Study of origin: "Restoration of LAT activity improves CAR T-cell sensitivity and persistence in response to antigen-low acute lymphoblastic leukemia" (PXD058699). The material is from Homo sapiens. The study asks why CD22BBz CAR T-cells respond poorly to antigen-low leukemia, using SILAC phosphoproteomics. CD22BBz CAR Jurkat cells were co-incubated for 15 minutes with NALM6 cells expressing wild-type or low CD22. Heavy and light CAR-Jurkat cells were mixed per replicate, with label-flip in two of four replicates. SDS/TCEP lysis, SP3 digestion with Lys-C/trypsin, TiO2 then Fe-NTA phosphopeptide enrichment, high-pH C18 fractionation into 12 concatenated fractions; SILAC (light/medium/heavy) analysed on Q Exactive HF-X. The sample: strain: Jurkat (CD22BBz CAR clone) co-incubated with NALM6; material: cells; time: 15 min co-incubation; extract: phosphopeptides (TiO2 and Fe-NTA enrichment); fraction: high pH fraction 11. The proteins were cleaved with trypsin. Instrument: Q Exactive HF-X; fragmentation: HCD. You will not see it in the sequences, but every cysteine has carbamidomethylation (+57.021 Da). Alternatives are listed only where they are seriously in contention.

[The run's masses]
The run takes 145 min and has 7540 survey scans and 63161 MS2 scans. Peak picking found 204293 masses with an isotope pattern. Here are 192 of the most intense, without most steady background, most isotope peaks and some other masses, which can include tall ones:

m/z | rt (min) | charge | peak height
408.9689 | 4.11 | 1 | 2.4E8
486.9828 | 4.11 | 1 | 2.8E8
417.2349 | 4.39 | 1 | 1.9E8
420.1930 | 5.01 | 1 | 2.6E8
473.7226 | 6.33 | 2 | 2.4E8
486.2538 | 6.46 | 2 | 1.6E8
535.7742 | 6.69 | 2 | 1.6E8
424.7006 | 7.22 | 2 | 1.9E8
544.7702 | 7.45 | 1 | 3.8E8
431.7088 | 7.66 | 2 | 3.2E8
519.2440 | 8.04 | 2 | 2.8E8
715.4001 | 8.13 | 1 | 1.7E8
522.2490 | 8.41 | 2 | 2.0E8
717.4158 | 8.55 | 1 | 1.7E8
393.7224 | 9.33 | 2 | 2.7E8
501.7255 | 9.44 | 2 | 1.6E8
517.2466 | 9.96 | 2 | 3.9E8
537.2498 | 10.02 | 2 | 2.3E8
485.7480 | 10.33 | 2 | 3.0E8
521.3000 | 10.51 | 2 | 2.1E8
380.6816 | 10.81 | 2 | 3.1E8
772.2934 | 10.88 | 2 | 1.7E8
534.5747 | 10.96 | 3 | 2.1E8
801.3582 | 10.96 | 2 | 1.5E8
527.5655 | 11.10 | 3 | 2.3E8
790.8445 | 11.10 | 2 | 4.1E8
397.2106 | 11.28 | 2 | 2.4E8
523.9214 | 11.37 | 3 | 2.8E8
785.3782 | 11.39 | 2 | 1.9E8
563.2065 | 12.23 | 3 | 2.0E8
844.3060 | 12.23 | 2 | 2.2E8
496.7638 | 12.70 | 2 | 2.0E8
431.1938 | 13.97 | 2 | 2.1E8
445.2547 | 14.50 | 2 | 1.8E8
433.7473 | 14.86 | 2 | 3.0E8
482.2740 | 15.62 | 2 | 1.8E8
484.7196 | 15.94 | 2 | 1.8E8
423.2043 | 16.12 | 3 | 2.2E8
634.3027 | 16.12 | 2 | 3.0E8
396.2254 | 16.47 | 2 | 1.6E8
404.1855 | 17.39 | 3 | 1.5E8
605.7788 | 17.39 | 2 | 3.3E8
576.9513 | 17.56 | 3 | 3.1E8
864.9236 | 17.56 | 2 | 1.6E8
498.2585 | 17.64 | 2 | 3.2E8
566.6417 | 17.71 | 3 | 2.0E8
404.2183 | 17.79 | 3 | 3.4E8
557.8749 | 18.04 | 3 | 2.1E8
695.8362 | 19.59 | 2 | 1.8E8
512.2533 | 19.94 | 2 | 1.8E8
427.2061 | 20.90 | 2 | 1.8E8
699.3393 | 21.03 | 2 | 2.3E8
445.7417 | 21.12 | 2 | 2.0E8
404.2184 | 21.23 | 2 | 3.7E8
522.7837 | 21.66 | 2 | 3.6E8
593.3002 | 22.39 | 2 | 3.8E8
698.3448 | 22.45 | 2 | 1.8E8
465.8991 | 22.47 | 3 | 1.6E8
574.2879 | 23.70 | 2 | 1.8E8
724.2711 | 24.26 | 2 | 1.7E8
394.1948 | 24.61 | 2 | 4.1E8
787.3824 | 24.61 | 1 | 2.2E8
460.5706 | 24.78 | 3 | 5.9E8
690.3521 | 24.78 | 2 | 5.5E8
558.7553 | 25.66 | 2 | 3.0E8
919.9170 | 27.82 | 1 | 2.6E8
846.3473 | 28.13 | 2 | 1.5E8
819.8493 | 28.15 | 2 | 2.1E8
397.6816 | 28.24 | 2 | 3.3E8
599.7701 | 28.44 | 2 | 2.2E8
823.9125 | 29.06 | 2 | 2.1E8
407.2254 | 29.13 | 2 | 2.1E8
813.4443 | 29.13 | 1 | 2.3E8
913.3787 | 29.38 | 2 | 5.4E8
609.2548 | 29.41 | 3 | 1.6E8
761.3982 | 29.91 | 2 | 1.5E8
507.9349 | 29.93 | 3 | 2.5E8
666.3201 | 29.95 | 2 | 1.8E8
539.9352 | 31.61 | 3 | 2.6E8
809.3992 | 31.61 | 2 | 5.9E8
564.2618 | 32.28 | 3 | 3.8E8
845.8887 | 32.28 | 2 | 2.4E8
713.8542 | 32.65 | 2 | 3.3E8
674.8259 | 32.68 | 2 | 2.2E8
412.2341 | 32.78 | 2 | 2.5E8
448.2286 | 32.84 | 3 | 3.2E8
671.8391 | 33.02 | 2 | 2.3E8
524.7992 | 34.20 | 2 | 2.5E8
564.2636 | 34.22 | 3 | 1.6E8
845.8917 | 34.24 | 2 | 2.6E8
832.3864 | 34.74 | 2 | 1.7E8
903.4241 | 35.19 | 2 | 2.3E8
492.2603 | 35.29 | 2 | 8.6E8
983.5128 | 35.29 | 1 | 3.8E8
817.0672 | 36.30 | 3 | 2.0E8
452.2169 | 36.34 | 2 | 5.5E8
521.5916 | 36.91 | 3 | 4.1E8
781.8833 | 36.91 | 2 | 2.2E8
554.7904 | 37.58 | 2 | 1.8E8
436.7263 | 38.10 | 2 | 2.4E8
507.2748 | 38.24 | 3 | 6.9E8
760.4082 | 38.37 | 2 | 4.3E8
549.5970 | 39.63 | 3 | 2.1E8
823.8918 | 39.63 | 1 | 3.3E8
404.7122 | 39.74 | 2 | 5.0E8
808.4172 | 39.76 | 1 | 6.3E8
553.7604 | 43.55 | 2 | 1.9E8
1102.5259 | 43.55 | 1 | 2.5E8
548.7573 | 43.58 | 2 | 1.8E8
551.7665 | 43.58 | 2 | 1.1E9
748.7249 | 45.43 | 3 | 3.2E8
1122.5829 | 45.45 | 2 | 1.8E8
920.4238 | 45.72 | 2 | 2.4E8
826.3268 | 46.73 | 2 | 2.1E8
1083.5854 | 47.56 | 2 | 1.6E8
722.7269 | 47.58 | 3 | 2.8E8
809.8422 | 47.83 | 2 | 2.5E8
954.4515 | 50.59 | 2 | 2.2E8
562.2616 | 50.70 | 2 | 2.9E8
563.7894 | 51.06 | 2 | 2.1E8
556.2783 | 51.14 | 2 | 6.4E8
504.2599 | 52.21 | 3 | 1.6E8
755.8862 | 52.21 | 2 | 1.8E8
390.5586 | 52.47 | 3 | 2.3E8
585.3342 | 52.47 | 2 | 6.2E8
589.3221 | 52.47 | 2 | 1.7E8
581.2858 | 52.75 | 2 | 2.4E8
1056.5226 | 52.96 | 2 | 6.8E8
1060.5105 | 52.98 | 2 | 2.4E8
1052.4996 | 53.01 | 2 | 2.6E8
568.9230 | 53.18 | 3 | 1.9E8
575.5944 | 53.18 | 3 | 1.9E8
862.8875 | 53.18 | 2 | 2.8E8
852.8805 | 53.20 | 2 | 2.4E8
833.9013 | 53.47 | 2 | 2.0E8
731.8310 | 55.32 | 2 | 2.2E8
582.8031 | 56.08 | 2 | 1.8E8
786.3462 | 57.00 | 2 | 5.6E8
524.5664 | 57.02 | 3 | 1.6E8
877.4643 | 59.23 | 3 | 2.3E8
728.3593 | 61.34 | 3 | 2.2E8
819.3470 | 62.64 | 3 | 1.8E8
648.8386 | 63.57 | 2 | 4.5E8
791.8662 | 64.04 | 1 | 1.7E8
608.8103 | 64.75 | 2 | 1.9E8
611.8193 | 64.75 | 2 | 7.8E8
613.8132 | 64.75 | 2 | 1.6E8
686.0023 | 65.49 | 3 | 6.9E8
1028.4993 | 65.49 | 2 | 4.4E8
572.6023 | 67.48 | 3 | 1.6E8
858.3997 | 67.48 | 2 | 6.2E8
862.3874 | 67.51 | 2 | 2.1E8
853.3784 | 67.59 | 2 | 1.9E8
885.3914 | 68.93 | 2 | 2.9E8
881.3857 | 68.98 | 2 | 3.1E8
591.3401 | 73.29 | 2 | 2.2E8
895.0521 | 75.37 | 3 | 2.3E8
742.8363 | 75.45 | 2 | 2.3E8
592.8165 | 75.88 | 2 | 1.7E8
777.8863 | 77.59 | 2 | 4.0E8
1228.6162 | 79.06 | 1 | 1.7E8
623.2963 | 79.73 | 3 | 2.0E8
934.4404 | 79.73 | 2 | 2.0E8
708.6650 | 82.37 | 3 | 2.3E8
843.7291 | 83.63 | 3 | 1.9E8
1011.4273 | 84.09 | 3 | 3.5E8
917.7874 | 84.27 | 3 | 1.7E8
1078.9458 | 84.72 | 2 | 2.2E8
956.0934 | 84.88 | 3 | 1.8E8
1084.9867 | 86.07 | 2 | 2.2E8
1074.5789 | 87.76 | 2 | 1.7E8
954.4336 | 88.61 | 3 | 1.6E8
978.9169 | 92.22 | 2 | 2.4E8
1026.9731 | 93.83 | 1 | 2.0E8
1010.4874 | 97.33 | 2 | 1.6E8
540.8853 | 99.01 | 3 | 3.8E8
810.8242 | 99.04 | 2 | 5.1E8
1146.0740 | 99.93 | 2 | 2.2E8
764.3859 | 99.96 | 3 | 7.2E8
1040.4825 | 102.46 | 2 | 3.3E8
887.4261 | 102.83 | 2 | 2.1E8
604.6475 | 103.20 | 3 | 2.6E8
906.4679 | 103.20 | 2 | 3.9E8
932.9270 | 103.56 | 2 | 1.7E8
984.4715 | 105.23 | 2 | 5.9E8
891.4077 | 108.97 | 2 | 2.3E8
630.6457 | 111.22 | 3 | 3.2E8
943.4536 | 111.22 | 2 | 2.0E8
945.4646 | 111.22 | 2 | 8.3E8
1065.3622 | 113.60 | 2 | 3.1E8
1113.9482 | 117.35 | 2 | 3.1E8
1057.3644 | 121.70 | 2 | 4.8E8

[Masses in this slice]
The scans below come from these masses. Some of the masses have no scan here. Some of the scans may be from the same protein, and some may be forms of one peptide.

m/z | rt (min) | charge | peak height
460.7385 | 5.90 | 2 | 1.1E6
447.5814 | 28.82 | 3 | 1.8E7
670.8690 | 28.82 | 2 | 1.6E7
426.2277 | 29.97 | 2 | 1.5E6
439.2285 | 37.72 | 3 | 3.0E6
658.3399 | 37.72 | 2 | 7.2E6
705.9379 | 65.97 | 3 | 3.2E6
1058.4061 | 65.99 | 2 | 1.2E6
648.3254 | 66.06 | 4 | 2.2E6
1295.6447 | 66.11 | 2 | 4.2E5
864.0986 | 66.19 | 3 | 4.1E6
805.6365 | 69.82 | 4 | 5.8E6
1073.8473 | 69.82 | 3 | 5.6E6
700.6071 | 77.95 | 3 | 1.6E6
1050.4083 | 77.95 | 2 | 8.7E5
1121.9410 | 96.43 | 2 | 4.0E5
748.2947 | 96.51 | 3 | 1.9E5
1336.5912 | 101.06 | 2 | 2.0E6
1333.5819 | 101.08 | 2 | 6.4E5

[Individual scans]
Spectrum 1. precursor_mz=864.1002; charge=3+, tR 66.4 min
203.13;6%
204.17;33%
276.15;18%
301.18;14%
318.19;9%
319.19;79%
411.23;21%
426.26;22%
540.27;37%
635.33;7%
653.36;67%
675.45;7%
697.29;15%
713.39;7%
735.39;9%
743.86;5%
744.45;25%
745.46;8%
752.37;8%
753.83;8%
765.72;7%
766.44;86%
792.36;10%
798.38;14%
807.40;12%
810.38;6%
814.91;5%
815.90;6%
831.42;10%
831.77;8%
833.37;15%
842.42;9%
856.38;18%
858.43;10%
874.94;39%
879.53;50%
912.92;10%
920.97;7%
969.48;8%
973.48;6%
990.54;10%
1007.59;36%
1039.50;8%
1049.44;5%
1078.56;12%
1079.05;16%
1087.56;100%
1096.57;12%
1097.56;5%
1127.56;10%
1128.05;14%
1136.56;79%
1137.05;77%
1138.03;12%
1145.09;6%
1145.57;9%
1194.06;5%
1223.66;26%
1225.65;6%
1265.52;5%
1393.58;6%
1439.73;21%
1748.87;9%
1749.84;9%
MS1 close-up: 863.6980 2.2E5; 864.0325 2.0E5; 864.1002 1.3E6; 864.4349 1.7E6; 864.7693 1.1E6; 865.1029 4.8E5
Labelled peaks: y3 (411.23), y4 (540.27), y5 (653.36), y6 (766.44), y7 (879.53), y8 (1007.59), y10 (1223.66), y12 (1439.73), y15 (1748.87), y15^2 (874.94), y17^2 (1039.50), y20^2 (1194.06), b2 (204.17), b3 (319.19), b7 (842.42), b14^2 (792.36), b15^2 (856.38), b16^2 (912.92), b17^2 (969.48), y19-H3PO4^2 (1087.56), y19-NH3^2 (1128.05), b3-H2O (301.18), b7-H3PO4 (744.45), b12-H3PO4^2 (635.33), b15-H3PO4^2 (807.40), precursor-NH3^3 (858.43)
Shortlist:
- AK(+4)DPPR(+6)S(ph)PPDSESEQLLLETER(+6) - 99%
Protein: Pleckstrin homology domain-containing family O member 1 (PLEKHO1, Q53GL0)

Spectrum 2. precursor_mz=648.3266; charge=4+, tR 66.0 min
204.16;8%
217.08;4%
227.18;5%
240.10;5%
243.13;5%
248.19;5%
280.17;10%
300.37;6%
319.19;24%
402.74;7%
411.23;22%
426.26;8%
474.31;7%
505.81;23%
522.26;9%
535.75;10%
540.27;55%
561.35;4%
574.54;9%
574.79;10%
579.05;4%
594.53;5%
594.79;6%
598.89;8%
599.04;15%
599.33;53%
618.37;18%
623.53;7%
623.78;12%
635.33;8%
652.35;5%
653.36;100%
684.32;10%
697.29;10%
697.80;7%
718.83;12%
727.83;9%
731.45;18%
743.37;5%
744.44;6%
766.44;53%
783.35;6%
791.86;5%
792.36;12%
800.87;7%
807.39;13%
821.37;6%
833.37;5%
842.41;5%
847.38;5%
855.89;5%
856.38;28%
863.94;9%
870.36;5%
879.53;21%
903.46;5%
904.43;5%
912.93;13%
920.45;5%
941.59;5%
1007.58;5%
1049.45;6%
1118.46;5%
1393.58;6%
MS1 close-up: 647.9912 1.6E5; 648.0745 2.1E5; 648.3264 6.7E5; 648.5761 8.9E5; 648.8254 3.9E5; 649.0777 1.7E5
Same neutral mass as scan 1, in a different charge state and at about the same time. The peaks in common include that scan's b14^2, b15^2, b16^2, y3, y4, y5, y6 and y7.
Labelled peaks: y3 (411.23), y4 (540.27), y5 (653.36), y6 (766.44), y7 (879.53), b2 (204.16), b3 (319.19), b12^2 (684.32), b13^2 (727.83), b14^2 (792.36), b15^2 (856.38), b16^2 (912.93), y4-H2O (522.26), b7-H3PO4 (744.44), b13-H2O^2 (718.83), b14-H3PO4^2 (743.37), b14-H2O^2 (783.35), b15-H3PO4^2 (807.39), b15-H2O^2 (847.38), b16-H3PO4^2 (863.94), int(SE) (217.08), int(LL) (227.18), int(LE) (243.13)
Shortlist:
- AK(+4)DPPR(+6)S(ph)PPDSESEQLLLETER(+6) - 90%
- AK(+4)DPPR(+6)SPPDS(ph)ESEQLLLETER(+6) - 5%
Positional isomers that this scan does not fully resolve.
Protein: Pleckstrin homology domain-containing family O member 1 (PLEKHO1, Q53GL0)

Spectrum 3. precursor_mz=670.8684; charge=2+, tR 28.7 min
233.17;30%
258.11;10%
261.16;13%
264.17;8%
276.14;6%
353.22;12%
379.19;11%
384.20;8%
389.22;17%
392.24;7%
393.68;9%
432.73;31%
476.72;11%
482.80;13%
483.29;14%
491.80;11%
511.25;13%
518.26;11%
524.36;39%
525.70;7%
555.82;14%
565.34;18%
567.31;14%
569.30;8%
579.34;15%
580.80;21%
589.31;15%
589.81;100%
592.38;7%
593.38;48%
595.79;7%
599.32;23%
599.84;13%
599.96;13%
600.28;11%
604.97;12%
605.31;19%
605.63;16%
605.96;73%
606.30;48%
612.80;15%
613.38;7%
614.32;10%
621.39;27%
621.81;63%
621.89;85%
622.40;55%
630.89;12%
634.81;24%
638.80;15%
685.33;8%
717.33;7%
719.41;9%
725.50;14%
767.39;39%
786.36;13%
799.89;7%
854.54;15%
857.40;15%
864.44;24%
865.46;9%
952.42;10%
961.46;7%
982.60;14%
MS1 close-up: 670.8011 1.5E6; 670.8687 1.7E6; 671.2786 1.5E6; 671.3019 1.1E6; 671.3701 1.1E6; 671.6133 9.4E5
Labelled peaks: y4 (524.36), b2 (261.16), b3 (389.22), b4 (518.26), y5-H3PO4 (593.38), y6-H3PO4 (725.50), y7-H3PO4 (854.54), y8-H3PO4 (982.60), y8-H3PO4^2 (491.80), y9-H3PO4^2 (565.34), a2 (233.17), precursor-H3PO4^2 (621.89)
Shortlist:
- LFQEK(+4)S(ph)PNR(+6)K(+4) - 99%
Protein: Probable ATP-dependent RNA helicase DHX40 (DHX40, Q8IX18)

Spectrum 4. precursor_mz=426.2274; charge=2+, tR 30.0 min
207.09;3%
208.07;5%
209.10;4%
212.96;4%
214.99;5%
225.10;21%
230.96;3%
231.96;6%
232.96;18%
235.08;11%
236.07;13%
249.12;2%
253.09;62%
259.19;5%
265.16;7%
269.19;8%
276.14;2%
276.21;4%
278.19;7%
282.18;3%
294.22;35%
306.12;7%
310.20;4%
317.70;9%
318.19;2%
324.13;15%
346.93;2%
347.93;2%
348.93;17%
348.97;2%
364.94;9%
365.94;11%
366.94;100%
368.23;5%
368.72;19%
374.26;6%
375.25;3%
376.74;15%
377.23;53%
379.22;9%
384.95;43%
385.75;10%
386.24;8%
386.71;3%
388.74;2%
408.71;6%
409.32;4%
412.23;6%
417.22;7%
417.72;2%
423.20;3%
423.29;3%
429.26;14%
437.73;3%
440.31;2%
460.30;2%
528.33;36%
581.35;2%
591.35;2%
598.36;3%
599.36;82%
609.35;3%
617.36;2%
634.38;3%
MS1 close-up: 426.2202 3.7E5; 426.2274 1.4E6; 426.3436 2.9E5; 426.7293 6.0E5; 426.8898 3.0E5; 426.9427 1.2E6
Labelled peaks: y2 (282.18), y3 (429.26), y4 (528.33), y5 (599.36), y6^2 (368.72), b2 (253.09), b3 (324.13), b4 (423.20), y2-NH3 (265.16), y3-NH3 (412.23), y5-H2O (581.35), b2-H2O (235.08), b3-H2O (306.12), a2 (225.10), precursor-H2O^2 (417.22), precursor-NH3^2 (417.72)
Shortlist:
- DHAVFTR(+6) - 99%
Protein: DnaJ homolog subfamily A member 1 (DNAJA1, P31689)

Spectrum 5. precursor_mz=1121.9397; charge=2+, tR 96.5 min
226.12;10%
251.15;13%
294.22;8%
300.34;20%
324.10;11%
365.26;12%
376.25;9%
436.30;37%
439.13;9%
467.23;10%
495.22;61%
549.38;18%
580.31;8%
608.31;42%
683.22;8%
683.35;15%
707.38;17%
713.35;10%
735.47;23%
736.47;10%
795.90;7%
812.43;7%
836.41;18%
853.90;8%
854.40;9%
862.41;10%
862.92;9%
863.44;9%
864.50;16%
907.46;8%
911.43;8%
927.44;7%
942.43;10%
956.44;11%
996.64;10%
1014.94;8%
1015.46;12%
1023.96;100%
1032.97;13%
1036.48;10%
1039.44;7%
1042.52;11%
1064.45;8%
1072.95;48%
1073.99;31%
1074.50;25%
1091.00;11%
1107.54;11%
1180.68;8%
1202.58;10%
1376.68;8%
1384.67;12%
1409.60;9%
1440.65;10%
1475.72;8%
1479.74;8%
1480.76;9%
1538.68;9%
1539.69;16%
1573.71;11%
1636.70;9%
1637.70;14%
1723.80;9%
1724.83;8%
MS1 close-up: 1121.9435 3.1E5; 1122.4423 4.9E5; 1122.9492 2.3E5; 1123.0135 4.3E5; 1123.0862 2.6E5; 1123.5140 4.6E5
Labelled peaks: y2 (294.22), y3 (365.26), y4 (436.30), y5 (549.38), y6 (735.47), y7 (864.50), y8 (996.64), b2 (324.10), b3 (439.13), y10-H3PO4 (1180.68), y14-H3PO4^2 (853.90), precursor-H3PO4^2 (1072.95), y14-H3PO4^2+i (854.40)
Shortlist:
- YCDEDS(ph)DS(ph)DK(+4)EWIAALR(+6) - 99%
Protein: E3 ubiquitin-protein ligase Praja-1 (PJA1, Q8NG27)

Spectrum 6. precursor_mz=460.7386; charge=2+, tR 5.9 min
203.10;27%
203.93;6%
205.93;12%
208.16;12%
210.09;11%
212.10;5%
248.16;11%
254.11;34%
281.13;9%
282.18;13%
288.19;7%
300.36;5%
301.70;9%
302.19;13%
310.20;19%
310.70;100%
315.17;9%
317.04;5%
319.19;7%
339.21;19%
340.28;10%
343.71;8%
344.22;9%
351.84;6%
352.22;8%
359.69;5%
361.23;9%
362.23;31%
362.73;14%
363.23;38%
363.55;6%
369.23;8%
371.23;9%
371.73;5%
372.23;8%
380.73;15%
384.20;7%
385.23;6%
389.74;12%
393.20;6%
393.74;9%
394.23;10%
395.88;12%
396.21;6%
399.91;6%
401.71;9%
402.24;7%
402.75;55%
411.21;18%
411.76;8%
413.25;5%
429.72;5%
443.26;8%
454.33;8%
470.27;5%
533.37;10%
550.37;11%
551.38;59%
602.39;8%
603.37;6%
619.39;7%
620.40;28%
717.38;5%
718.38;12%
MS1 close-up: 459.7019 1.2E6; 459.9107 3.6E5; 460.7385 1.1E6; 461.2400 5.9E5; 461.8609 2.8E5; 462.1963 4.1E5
Labelled peaks: y2 (208.16), y3 (340.28), y4 (454.33), y5 (551.38), y6 (718.38), y6^2 (359.69), b2 (203.10), y6-H3PO4 (620.40), y6-H3PO4^2 (310.70), y7-H3PO4^2 (361.23), int(PNK(+4)) (344.22)
Shortlist:
- TTS(ph)PNK(+4)GK(+4) - 99%
Protein: Cold shock domain-containing protein E1 (CSDE1, O75534)

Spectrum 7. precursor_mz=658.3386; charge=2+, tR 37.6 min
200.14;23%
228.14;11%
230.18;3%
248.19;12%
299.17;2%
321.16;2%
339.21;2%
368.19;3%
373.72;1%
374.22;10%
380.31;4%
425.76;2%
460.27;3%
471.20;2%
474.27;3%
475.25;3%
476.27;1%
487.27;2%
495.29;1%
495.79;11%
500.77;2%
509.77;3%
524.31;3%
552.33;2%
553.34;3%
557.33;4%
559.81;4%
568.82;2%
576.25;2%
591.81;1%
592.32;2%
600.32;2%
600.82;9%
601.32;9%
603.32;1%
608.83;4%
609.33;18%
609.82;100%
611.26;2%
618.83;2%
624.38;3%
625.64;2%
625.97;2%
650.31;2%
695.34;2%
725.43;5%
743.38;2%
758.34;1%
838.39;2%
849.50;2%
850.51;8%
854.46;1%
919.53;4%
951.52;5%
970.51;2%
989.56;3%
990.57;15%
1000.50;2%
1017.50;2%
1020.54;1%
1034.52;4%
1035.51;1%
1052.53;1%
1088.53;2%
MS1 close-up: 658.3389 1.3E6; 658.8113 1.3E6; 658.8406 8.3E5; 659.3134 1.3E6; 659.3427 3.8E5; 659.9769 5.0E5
Labelled peaks: y2 (248.19), y3 (380.31), y7 (850.51), y7^2 (425.76), y8 (1017.50), y9 (1088.53), y10^2 (601.32), b2 (228.14), b3 (299.17), y2-H2O (230.18), y8-H3PO4 (919.53), y8-NH3 (1000.50), y8-H3PO4^2 (460.27), y9-H3PO4 (990.57), y9-H3PO4^2 (495.79), y10-H3PO4^2 (552.33), y10-H2O^2 (592.32), b4-H3PO4 (368.19), b8-H3PO4 (838.39), b9-H3PO4 (970.51), a2 (200.14), int(PNCV) (471.20), int(PNCVK(+4)) (603.32)
Shortlist:
- NLAS(ph)PNCVK(+4)PK(+4) - 99%
Protein: E3 ubiquitin-protein ligase Praja-1 (PJA1, Q8NG27)

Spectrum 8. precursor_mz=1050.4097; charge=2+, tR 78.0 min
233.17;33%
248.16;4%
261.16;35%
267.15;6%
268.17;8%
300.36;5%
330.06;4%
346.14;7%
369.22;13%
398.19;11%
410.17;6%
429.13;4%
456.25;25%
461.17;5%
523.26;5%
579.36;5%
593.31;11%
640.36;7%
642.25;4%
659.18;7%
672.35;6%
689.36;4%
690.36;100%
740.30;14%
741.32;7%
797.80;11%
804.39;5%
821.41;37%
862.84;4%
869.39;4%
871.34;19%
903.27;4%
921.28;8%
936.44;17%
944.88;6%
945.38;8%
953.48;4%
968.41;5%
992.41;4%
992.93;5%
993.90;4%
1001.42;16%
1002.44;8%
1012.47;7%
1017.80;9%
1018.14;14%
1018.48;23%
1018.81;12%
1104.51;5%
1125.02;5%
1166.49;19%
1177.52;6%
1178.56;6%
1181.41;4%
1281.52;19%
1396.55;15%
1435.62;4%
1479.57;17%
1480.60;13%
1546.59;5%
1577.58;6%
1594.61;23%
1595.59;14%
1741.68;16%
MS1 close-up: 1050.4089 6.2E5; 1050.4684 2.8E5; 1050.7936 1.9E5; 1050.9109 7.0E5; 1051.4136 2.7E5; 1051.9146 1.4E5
Labelled peaks: y2 (268.17), y3 (369.22), y4 (456.25), y5 (593.31), y6 (690.36), y7 (821.41), y8 (936.44), y10 (1166.49), y11 (1281.52), y12 (1396.55), b2 (261.16), b4 (523.26), y6-H2O (672.35), y7-NH3 (804.39), y13-H3PO4 (1479.57), y13-H3PO4^2 (740.30), y14-H3PO4 (1594.61), y14-H3PO4^2 (797.80), y15-H3PO4 (1741.68), y15-H3PO4^2 (871.34), y16-H3PO4^2 (944.88), b13-H3PO4 (1546.59), a2 (233.17), precursor-H3PO4^2 (1001.42), int(FFD) (410.17), y16-H3PO4^2+i (945.38)
Shortlist:
- IFFDT(ph)DDDDDMPHSTSR(+6) - 99%
Protein: E3 ubiquitin-protein ligase Praja-1 (PJA1, Q8NG27)

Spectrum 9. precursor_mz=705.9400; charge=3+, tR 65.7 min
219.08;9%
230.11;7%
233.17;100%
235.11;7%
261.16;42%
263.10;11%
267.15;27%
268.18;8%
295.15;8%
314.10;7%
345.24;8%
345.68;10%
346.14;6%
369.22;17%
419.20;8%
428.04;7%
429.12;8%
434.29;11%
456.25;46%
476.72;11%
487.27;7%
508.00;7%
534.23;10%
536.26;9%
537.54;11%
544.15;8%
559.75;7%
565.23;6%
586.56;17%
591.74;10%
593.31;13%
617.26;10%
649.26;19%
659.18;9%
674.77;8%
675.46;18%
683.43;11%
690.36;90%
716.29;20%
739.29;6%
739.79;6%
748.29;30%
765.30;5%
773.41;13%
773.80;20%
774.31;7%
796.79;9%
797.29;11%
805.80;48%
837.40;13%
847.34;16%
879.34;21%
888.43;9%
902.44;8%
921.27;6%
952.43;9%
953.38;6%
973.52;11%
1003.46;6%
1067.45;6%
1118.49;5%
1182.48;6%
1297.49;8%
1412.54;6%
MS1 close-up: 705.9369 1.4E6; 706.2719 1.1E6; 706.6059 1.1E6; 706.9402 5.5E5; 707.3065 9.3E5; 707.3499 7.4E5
Against scan 8, the neutral mass is about 15.99 Da heavier. The peaks in common include that scan's b2, y3, y4, y5 and y6. Moved by the same mass: scan 8's y7 to 837.40, y8 to 952.43, y10 to 1182.48, y12 to 1412.54.
Labelled peaks: y3 (369.22), y4 (456.25), y5 (593.31), y6 (690.36), y6^2 (345.68), y7 (837.40), y7^2 (419.20), y8 (952.43), y8^2 (476.72), y9 (1067.45), y9^2 (534.23), y10 (1182.48), y10^2 (591.74), y11^2 (649.26), y12 (1412.54), b2 (261.16), y7-CH4SO (773.41), y8-CH4SO (888.43), y9-CH4SO (1003.46), y10-CH4SO (1118.49), y10-CH4SO^2 (559.75), y11-CH4SO^2 (617.26), y13-H3PO4^2 (748.29), y14-H3PO4^2 (805.80), y15-H3PO4^2 (879.34), a2 (233.17), int(FD-CO) (235.11), int(FD) (263.10), int(FF-CO) (267.15), int(FF) (295.15)
Shortlist:
- IFFDT(ph)DDDDDM(ox)PHSTSR(+6) - 99%
Protein: E3 ubiquitin-protein ligase Praja-1 (PJA1, Q8NG27)

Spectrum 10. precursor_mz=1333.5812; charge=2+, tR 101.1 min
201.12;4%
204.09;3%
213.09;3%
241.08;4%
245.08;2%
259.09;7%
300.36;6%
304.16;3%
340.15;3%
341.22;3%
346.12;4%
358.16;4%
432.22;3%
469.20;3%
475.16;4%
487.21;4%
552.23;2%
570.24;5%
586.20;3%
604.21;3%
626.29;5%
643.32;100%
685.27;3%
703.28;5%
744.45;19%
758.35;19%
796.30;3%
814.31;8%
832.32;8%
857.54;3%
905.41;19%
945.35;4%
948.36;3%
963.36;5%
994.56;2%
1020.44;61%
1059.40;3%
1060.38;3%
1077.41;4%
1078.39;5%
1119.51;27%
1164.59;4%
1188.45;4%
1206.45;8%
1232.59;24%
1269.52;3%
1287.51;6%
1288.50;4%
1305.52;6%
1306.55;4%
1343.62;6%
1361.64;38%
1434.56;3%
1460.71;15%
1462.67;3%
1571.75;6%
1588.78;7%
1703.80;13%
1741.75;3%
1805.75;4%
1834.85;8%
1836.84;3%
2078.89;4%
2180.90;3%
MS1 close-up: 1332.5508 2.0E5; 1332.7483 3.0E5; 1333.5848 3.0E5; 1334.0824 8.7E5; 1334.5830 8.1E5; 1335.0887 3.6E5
Labelled peaks: y2 (304.16), y3 (432.22), y5 (643.32), y6 (758.35), y7 (905.41), y8 (1020.44), y9 (1119.51), y10 (1232.59), y11 (1361.64), y12 (1460.71), y13 (1588.78), y14 (1703.80), y17 (2078.89), b3 (358.16), b4 (487.21), b6 (703.28), b7 (832.32), b8 (963.36), b9 (1078.39), b10 (1206.45), b11 (1305.52), b12 (1434.56), y5-NH3 (626.29), y11-H2O (1343.62), y13-NH3 (1571.75), b3-H2O (340.15), b4-H2O (469.20), b5-H2O (570.24), b6-H2O (685.27), b7-H2O (814.31), b8-H2O (945.35), b9-H2O (1060.38), b10-H2O (1188.45), b11-H2O (1287.51), b11-NH3 (1288.50), a2 (201.12), int(DP) (213.09), int(EE-H2O) (241.08), int(DE) (245.08), int(EE) (259.09), int(ETD) (346.12), int(EETD) (475.16)
Shortlist:
- EVEETDEMDQVELVDFDPNQER - 95%
Protein: DnaJ homolog subfamily A member 1 (DNAJA1, P31689)

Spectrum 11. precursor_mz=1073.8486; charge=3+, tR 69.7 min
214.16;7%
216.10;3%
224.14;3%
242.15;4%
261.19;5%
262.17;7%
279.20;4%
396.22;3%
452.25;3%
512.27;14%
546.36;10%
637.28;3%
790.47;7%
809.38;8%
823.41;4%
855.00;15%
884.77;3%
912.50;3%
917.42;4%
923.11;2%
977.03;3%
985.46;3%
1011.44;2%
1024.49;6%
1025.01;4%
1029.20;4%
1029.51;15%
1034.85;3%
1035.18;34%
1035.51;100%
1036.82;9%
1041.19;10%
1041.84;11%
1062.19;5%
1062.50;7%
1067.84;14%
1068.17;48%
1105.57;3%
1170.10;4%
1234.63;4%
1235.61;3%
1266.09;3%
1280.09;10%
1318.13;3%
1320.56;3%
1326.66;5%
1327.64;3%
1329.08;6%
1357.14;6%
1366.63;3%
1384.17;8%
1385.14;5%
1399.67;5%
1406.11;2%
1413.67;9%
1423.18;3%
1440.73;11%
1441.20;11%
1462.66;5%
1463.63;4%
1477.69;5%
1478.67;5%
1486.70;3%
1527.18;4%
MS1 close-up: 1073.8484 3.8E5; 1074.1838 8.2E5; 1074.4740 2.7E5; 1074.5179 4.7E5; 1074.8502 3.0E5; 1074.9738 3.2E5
Labelled peaks: y2 (279.20), y5 (546.36), y15^2 (790.47), y16^2 (855.00), y17^2 (912.50), y18^2 (977.03), y20^2 (1105.57), y21^2 (1170.10), y22^2 (1234.63), b2 (242.15), y2-H2O (261.19), y2-NH3 (262.17), y24-H3PO4^2 (1326.66), y24-H2O^2 (1366.63), y25-H3PO4^2 (1384.17), b2-H2O (224.14), b4-H2O (452.25), b23-NH3^2 (1329.08), b25-NH3^2 (1406.11), b26-NH3^2 (1462.66), a2 (214.16), precursor-H3PO4^3 (1041.19), precursor-H2O^3 (1067.84), precursor-NH3^3 (1068.17), int(PGIQ) (396.22)
Shortlist:
- QLLDS(ph)DEEQEEDEGR(+6)NR(+6)APELGAPGIQK(+4) - 90%
Protein: Protein timeless homolog (TIMELESS, Q9UNS1)

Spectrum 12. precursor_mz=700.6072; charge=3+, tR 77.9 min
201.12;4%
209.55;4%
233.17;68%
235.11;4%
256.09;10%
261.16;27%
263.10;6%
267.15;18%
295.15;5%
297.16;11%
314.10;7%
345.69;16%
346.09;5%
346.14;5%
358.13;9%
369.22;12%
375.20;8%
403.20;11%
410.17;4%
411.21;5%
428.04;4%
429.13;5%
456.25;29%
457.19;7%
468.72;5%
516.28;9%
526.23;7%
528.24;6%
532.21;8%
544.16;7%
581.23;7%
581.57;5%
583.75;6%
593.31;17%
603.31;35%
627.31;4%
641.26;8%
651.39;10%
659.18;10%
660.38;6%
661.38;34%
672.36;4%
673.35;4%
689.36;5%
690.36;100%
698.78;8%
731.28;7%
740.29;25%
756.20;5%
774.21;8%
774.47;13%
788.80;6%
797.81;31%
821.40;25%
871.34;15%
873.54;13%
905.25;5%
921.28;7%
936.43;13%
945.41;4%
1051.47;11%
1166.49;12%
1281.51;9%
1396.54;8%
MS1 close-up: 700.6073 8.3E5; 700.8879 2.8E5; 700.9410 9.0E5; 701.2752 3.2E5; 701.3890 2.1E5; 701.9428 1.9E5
Same neutral mass as scan 8, at another charge and at about the same time. The peaks in common include that scan's y4, y5, y6, y7, y8, y10, y11 and y12.
Labelled peaks: y3 (369.22), y4 (456.25), y5 (593.31), y5^2 (297.16), y6 (690.36), y6^2 (345.69), y7 (821.40), y7^2 (411.21), y8 (936.43), y8^2 (468.72), y9 (1051.47), y9^2 (526.23), y10 (1166.49), y10^2 (583.75), y11 (1281.51), y11^2 (641.26), y12 (1396.54), y12^2 (698.78), b2 (261.16), y6-H2O (672.36), y13-H3PO4^2 (740.29), y14-H3PO4^2 (797.81), y15-H3PO4^2 (871.34), a2 (233.17), int(FD) (263.10), int(FF-CO) (267.15), int(FF) (295.15), int(DDD) (346.09), int(FFD) (410.17)
Shortlist:
- IFFDT(ph)DDDDDMPHSTSR(+6) - 99%
Protein: E3 ubiquitin-protein ligase Praja-1 (PJA1, Q8NG27)

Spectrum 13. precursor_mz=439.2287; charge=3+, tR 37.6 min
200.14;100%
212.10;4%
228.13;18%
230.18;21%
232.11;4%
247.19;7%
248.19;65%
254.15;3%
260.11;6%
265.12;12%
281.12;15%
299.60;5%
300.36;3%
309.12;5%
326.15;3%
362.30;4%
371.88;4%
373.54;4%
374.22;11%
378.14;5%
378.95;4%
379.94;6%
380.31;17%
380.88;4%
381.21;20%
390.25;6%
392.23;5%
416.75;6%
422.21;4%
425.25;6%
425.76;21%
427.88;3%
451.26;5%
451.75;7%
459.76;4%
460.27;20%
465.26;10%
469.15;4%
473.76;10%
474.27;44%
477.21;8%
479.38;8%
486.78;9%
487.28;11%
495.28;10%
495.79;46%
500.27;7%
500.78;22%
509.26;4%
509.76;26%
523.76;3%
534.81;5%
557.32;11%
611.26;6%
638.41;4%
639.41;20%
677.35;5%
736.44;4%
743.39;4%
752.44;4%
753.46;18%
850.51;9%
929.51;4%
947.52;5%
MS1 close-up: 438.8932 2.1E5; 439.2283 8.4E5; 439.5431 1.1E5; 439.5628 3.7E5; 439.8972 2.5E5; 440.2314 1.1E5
Same neutral mass as scan 7, in a different charge state and at about the same time. Recurring here: scan 7's b2, y2, y3, y7 and y7^2.
Labelled peaks: y2 (248.19), y3 (380.31), y4 (479.38), y5 (639.41), y6 (753.46), y7 (850.51), y7^2 (425.76), b2 (228.13), y2-H2O (230.18), y3-H2O (362.30), y6-NH3 (736.44), y8-H3PO4^2 (460.27), y9-H3PO4^2 (495.79), a2 (200.14), int(PN) (212.10), int(CV-CO) (232.11), int(CV) (260.11)
Shortlist:
- NLAS(ph)PNCVK(+4)PK(+4) - 99%
Protein: E3 ubiquitin-protein ligase Praja-1 (PJA1, Q8NG27)

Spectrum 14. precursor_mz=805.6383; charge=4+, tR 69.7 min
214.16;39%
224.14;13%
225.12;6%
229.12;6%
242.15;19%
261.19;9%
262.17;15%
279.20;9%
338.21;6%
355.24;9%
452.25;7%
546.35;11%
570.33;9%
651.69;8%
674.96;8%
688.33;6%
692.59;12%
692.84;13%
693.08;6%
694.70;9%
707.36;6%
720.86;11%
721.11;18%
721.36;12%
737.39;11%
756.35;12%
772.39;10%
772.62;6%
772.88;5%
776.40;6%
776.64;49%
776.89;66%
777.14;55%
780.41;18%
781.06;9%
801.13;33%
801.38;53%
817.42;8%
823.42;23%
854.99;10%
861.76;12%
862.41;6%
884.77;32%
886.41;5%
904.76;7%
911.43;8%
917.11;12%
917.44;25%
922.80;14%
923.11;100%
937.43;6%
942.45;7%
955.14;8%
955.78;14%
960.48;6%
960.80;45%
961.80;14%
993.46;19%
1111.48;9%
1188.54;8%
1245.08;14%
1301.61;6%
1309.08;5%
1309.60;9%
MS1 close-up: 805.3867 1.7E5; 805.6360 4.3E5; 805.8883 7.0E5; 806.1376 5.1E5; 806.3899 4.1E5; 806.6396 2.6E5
The same neutral mass as scan 11, in a different charge state and at about the same time. The peaks in common include scan 11's b2, y2, y5 and y16^2.
Labelled peaks: y2 (279.20), y5 (546.35), y16^2 (854.99), y16^3 (570.33), y18^3 (651.69), y19^3 (694.70), y20^3 (737.39), y21^3 (780.41), y22^3 (823.42), y23^3 (861.76), y24^3 (917.44), y25^3 (955.78), y26^3 (993.46), b2 (242.15), b3 (355.24), y2-H2O (261.19), y2-NH3 (262.17), b2-H2O (224.14), b2-NH3 (225.12), b3-NH3 (338.21), b4-H2O (452.25), a2 (214.16), precursor-H2O^4 (801.13), precursor-NH3^4 (801.38)
Shortlist:
- QLLDS(ph)DEEQEEDEGR(+6)NR(+6)APELGAPGIQK(+4) - 90%
Protein: Protein timeless homolog (TIMELESS, Q9UNS1)

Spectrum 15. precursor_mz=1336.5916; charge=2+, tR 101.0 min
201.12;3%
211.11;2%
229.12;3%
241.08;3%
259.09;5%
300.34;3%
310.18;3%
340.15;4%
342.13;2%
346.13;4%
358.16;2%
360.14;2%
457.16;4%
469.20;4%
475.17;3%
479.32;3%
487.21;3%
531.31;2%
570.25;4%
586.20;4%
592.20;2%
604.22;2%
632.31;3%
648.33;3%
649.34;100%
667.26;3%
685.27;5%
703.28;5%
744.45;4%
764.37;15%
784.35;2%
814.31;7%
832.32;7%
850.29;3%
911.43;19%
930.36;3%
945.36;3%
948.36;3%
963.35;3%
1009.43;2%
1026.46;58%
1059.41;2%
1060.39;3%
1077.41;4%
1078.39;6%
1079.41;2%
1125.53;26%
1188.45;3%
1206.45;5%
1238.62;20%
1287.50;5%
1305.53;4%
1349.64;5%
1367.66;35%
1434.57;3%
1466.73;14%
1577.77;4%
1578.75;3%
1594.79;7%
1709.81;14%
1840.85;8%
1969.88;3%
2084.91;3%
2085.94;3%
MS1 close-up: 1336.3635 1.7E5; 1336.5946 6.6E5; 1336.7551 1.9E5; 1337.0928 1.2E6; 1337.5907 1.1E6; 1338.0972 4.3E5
Against scan 10, the neutral mass is about 6.02 Da heavier. The peaks in common include that scan's b3, b4, b6, b7, b9, b10, b11 and b12. Moved by the same mass: scan 10's y2 to 310.18, y5 to 649.34, y6 to 764.37, y7 to 911.43, y8 to 1026.46.
Labelled peaks: y2 (310.18), y5 (649.34), y6 (764.37), y7 (911.43), y8 (1026.46), y9 (1125.53), y10 (1238.62), y11 (1367.66), y12 (1466.73), y13 (1594.79), y14 (1709.81), y15 (1840.85), y16 (1969.88), y17 (2084.91), b2 (229.12), b3 (358.16), b4 (487.21), b6 (703.28), b7 (832.32), b9 (1078.39), b10 (1206.45), b11 (1305.53), b12 (1434.57), y5-NH3 (632.31), y8-NH3 (1009.43), y11-H2O (1349.64), y13-NH3 (1577.77), b2-H2O (211.11), b3-H2O (340.15), b4-H2O (469.20), b5-H2O (570.25), b6-H2O (685.27), b7-H2O (814.31), b8-H2O (945.36), b9-H2O (1060.39), b10-H2O (1188.45), b11-H2O (1287.50), a2 (201.12), int(EE-H2O) (241.08), int(EE) (259.09), int(EET-H2O) (342.13), int(ETD) (346.13), int(EET) (360.14), int(EETD) (475.17)
Shortlist:
- EVEETDEMDQVELVDFDPNQER(+6) - 99%
Protein: DnaJ homolog subfamily A member 1 (DNAJA1, P31689)

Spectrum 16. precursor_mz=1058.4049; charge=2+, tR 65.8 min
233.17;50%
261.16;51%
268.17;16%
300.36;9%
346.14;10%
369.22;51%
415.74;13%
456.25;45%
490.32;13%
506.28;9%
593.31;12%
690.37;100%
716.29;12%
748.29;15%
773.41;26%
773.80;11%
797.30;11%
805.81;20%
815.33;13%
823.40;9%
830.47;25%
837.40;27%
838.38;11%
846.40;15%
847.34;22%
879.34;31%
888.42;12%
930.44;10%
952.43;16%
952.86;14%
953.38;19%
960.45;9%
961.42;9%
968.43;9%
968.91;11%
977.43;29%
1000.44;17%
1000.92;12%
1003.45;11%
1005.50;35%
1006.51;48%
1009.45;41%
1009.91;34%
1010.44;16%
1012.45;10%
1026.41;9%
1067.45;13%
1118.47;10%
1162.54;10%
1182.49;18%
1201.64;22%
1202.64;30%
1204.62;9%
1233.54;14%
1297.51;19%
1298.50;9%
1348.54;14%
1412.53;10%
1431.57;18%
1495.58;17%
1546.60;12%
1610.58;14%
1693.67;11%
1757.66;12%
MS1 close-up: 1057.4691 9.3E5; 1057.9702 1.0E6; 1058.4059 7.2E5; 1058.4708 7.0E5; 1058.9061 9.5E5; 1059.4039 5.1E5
Same neutral mass as scan 9, in a different charge state and at about the same time. Recurring here: scan 9's y4, y5, y6, y7, y8, y9, y10 and y12.
Labelled peaks: y2 (268.17), y3 (369.22), y4 (456.25), y5 (593.31), y6 (690.37), y7 (837.40), y8 (952.43), y9 (1067.45), y10 (1182.49), y11 (1297.51), y12 (1412.53), b2 (261.16), y8-CH4SO (888.42), y9-CH4SO (1003.45), y12-CH4SO (1348.54), y13-H3PO4 (1495.58), y13-H3PO4^2 (748.29), y14-H3PO4 (1610.58), y14-H3PO4^2 (805.81), y15-H3PO4 (1757.66), y15-H3PO4^2 (879.34), y16-H3PO4^2 (952.86), a2 (233.17)
Shortlist:
- IFFDT(ph)DDDDDM(ox)PHSTSR(+6) - 99%
Protein: E3 ubiquitin-protein ligase Praja-1 (PJA1, Q8NG27)

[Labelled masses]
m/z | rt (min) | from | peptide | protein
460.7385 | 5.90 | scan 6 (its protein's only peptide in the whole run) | TTS(ph)PNK(+4)GK(+4) | CSDE1 (rests on one peptide)
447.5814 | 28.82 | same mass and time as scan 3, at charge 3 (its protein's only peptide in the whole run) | LFQEK(+4)S(ph)PNR(+6)K(+4) | DHX40 (rests on one peptide)
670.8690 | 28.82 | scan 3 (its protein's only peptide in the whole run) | LFQEK(+4)S(ph)PNR(+6)K(+4) | DHX40 (rests on one peptide)
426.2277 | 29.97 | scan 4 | DHAVFTR(+6) | DNAJA1
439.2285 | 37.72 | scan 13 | NLAS(ph)PNCVK(+4)PK(+4) | PJA1
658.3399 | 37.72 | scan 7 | NLAS(ph)PNCVK(+4)PK(+4) | PJA1
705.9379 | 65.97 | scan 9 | IFFDT(ph)DDDDDM(ox)PHSTSR(+6) | PJA1
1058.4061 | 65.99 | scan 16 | IFFDT(ph)DDDDDM(ox)PHSTSR(+6) | PJA1
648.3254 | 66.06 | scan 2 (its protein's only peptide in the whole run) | AK(+4)DPPR(+6)S(ph)PPDSESEQLLLETER(+6) (site uncertain) | PLEKHO1 (rests on one peptide)
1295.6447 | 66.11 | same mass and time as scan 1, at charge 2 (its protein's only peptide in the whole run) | AK(+4)DPPR(+6)S(ph)PPDSESEQLLLETER(+6) | PLEKHO1 (rests on one peptide)
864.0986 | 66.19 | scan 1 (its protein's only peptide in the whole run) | AK(+4)DPPR(+6)S(ph)PPDSESEQLLLETER(+6) | PLEKHO1 (rests on one peptide)
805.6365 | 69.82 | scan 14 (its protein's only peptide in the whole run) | QLLDS(ph)DEEQEEDEGR(+6)NR(+6)APELGAPGIQK(+4) | TIMELESS (rests on one peptide)
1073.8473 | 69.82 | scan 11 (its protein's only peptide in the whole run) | QLLDS(ph)DEEQEEDEGR(+6)NR(+6)APELGAPGIQK(+4) | TIMELESS (rests on one peptide)
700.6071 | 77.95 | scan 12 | IFFDT(ph)DDDDDMPHSTSR(+6) | PJA1
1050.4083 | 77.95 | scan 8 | IFFDT(ph)DDDDDMPHSTSR(+6) | PJA1
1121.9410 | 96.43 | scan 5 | YCDEDS(ph)DS(ph)DK(+4)EWIAALR(+6) | PJA1
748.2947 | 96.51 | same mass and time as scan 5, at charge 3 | YCDEDS(ph)DS(ph)DK(+4)EWIAALR(+6) | PJA1
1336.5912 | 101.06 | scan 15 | EVEETDEMDQVELVDFDPNQER(+6) | DNAJA1
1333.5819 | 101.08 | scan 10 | EVEETDEMDQVELVDFDPNQER | DNAJA1

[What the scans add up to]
- Scans 4, 10 and 15: 2 peptides of DnaJ homolog subfamily A member 1 (DNAJA1, P31689). These scans cover residues 247-253 and 351-372 of its 397 residues.
- Scans 5, 7, 8, 9, 12, 13 and 16: 3 peptides of E3 ubiquitin-protein ligase Praja-1 (PJA1, Q8NG27). These scans cover residues 262-289 and 360-376 of its 643 residues.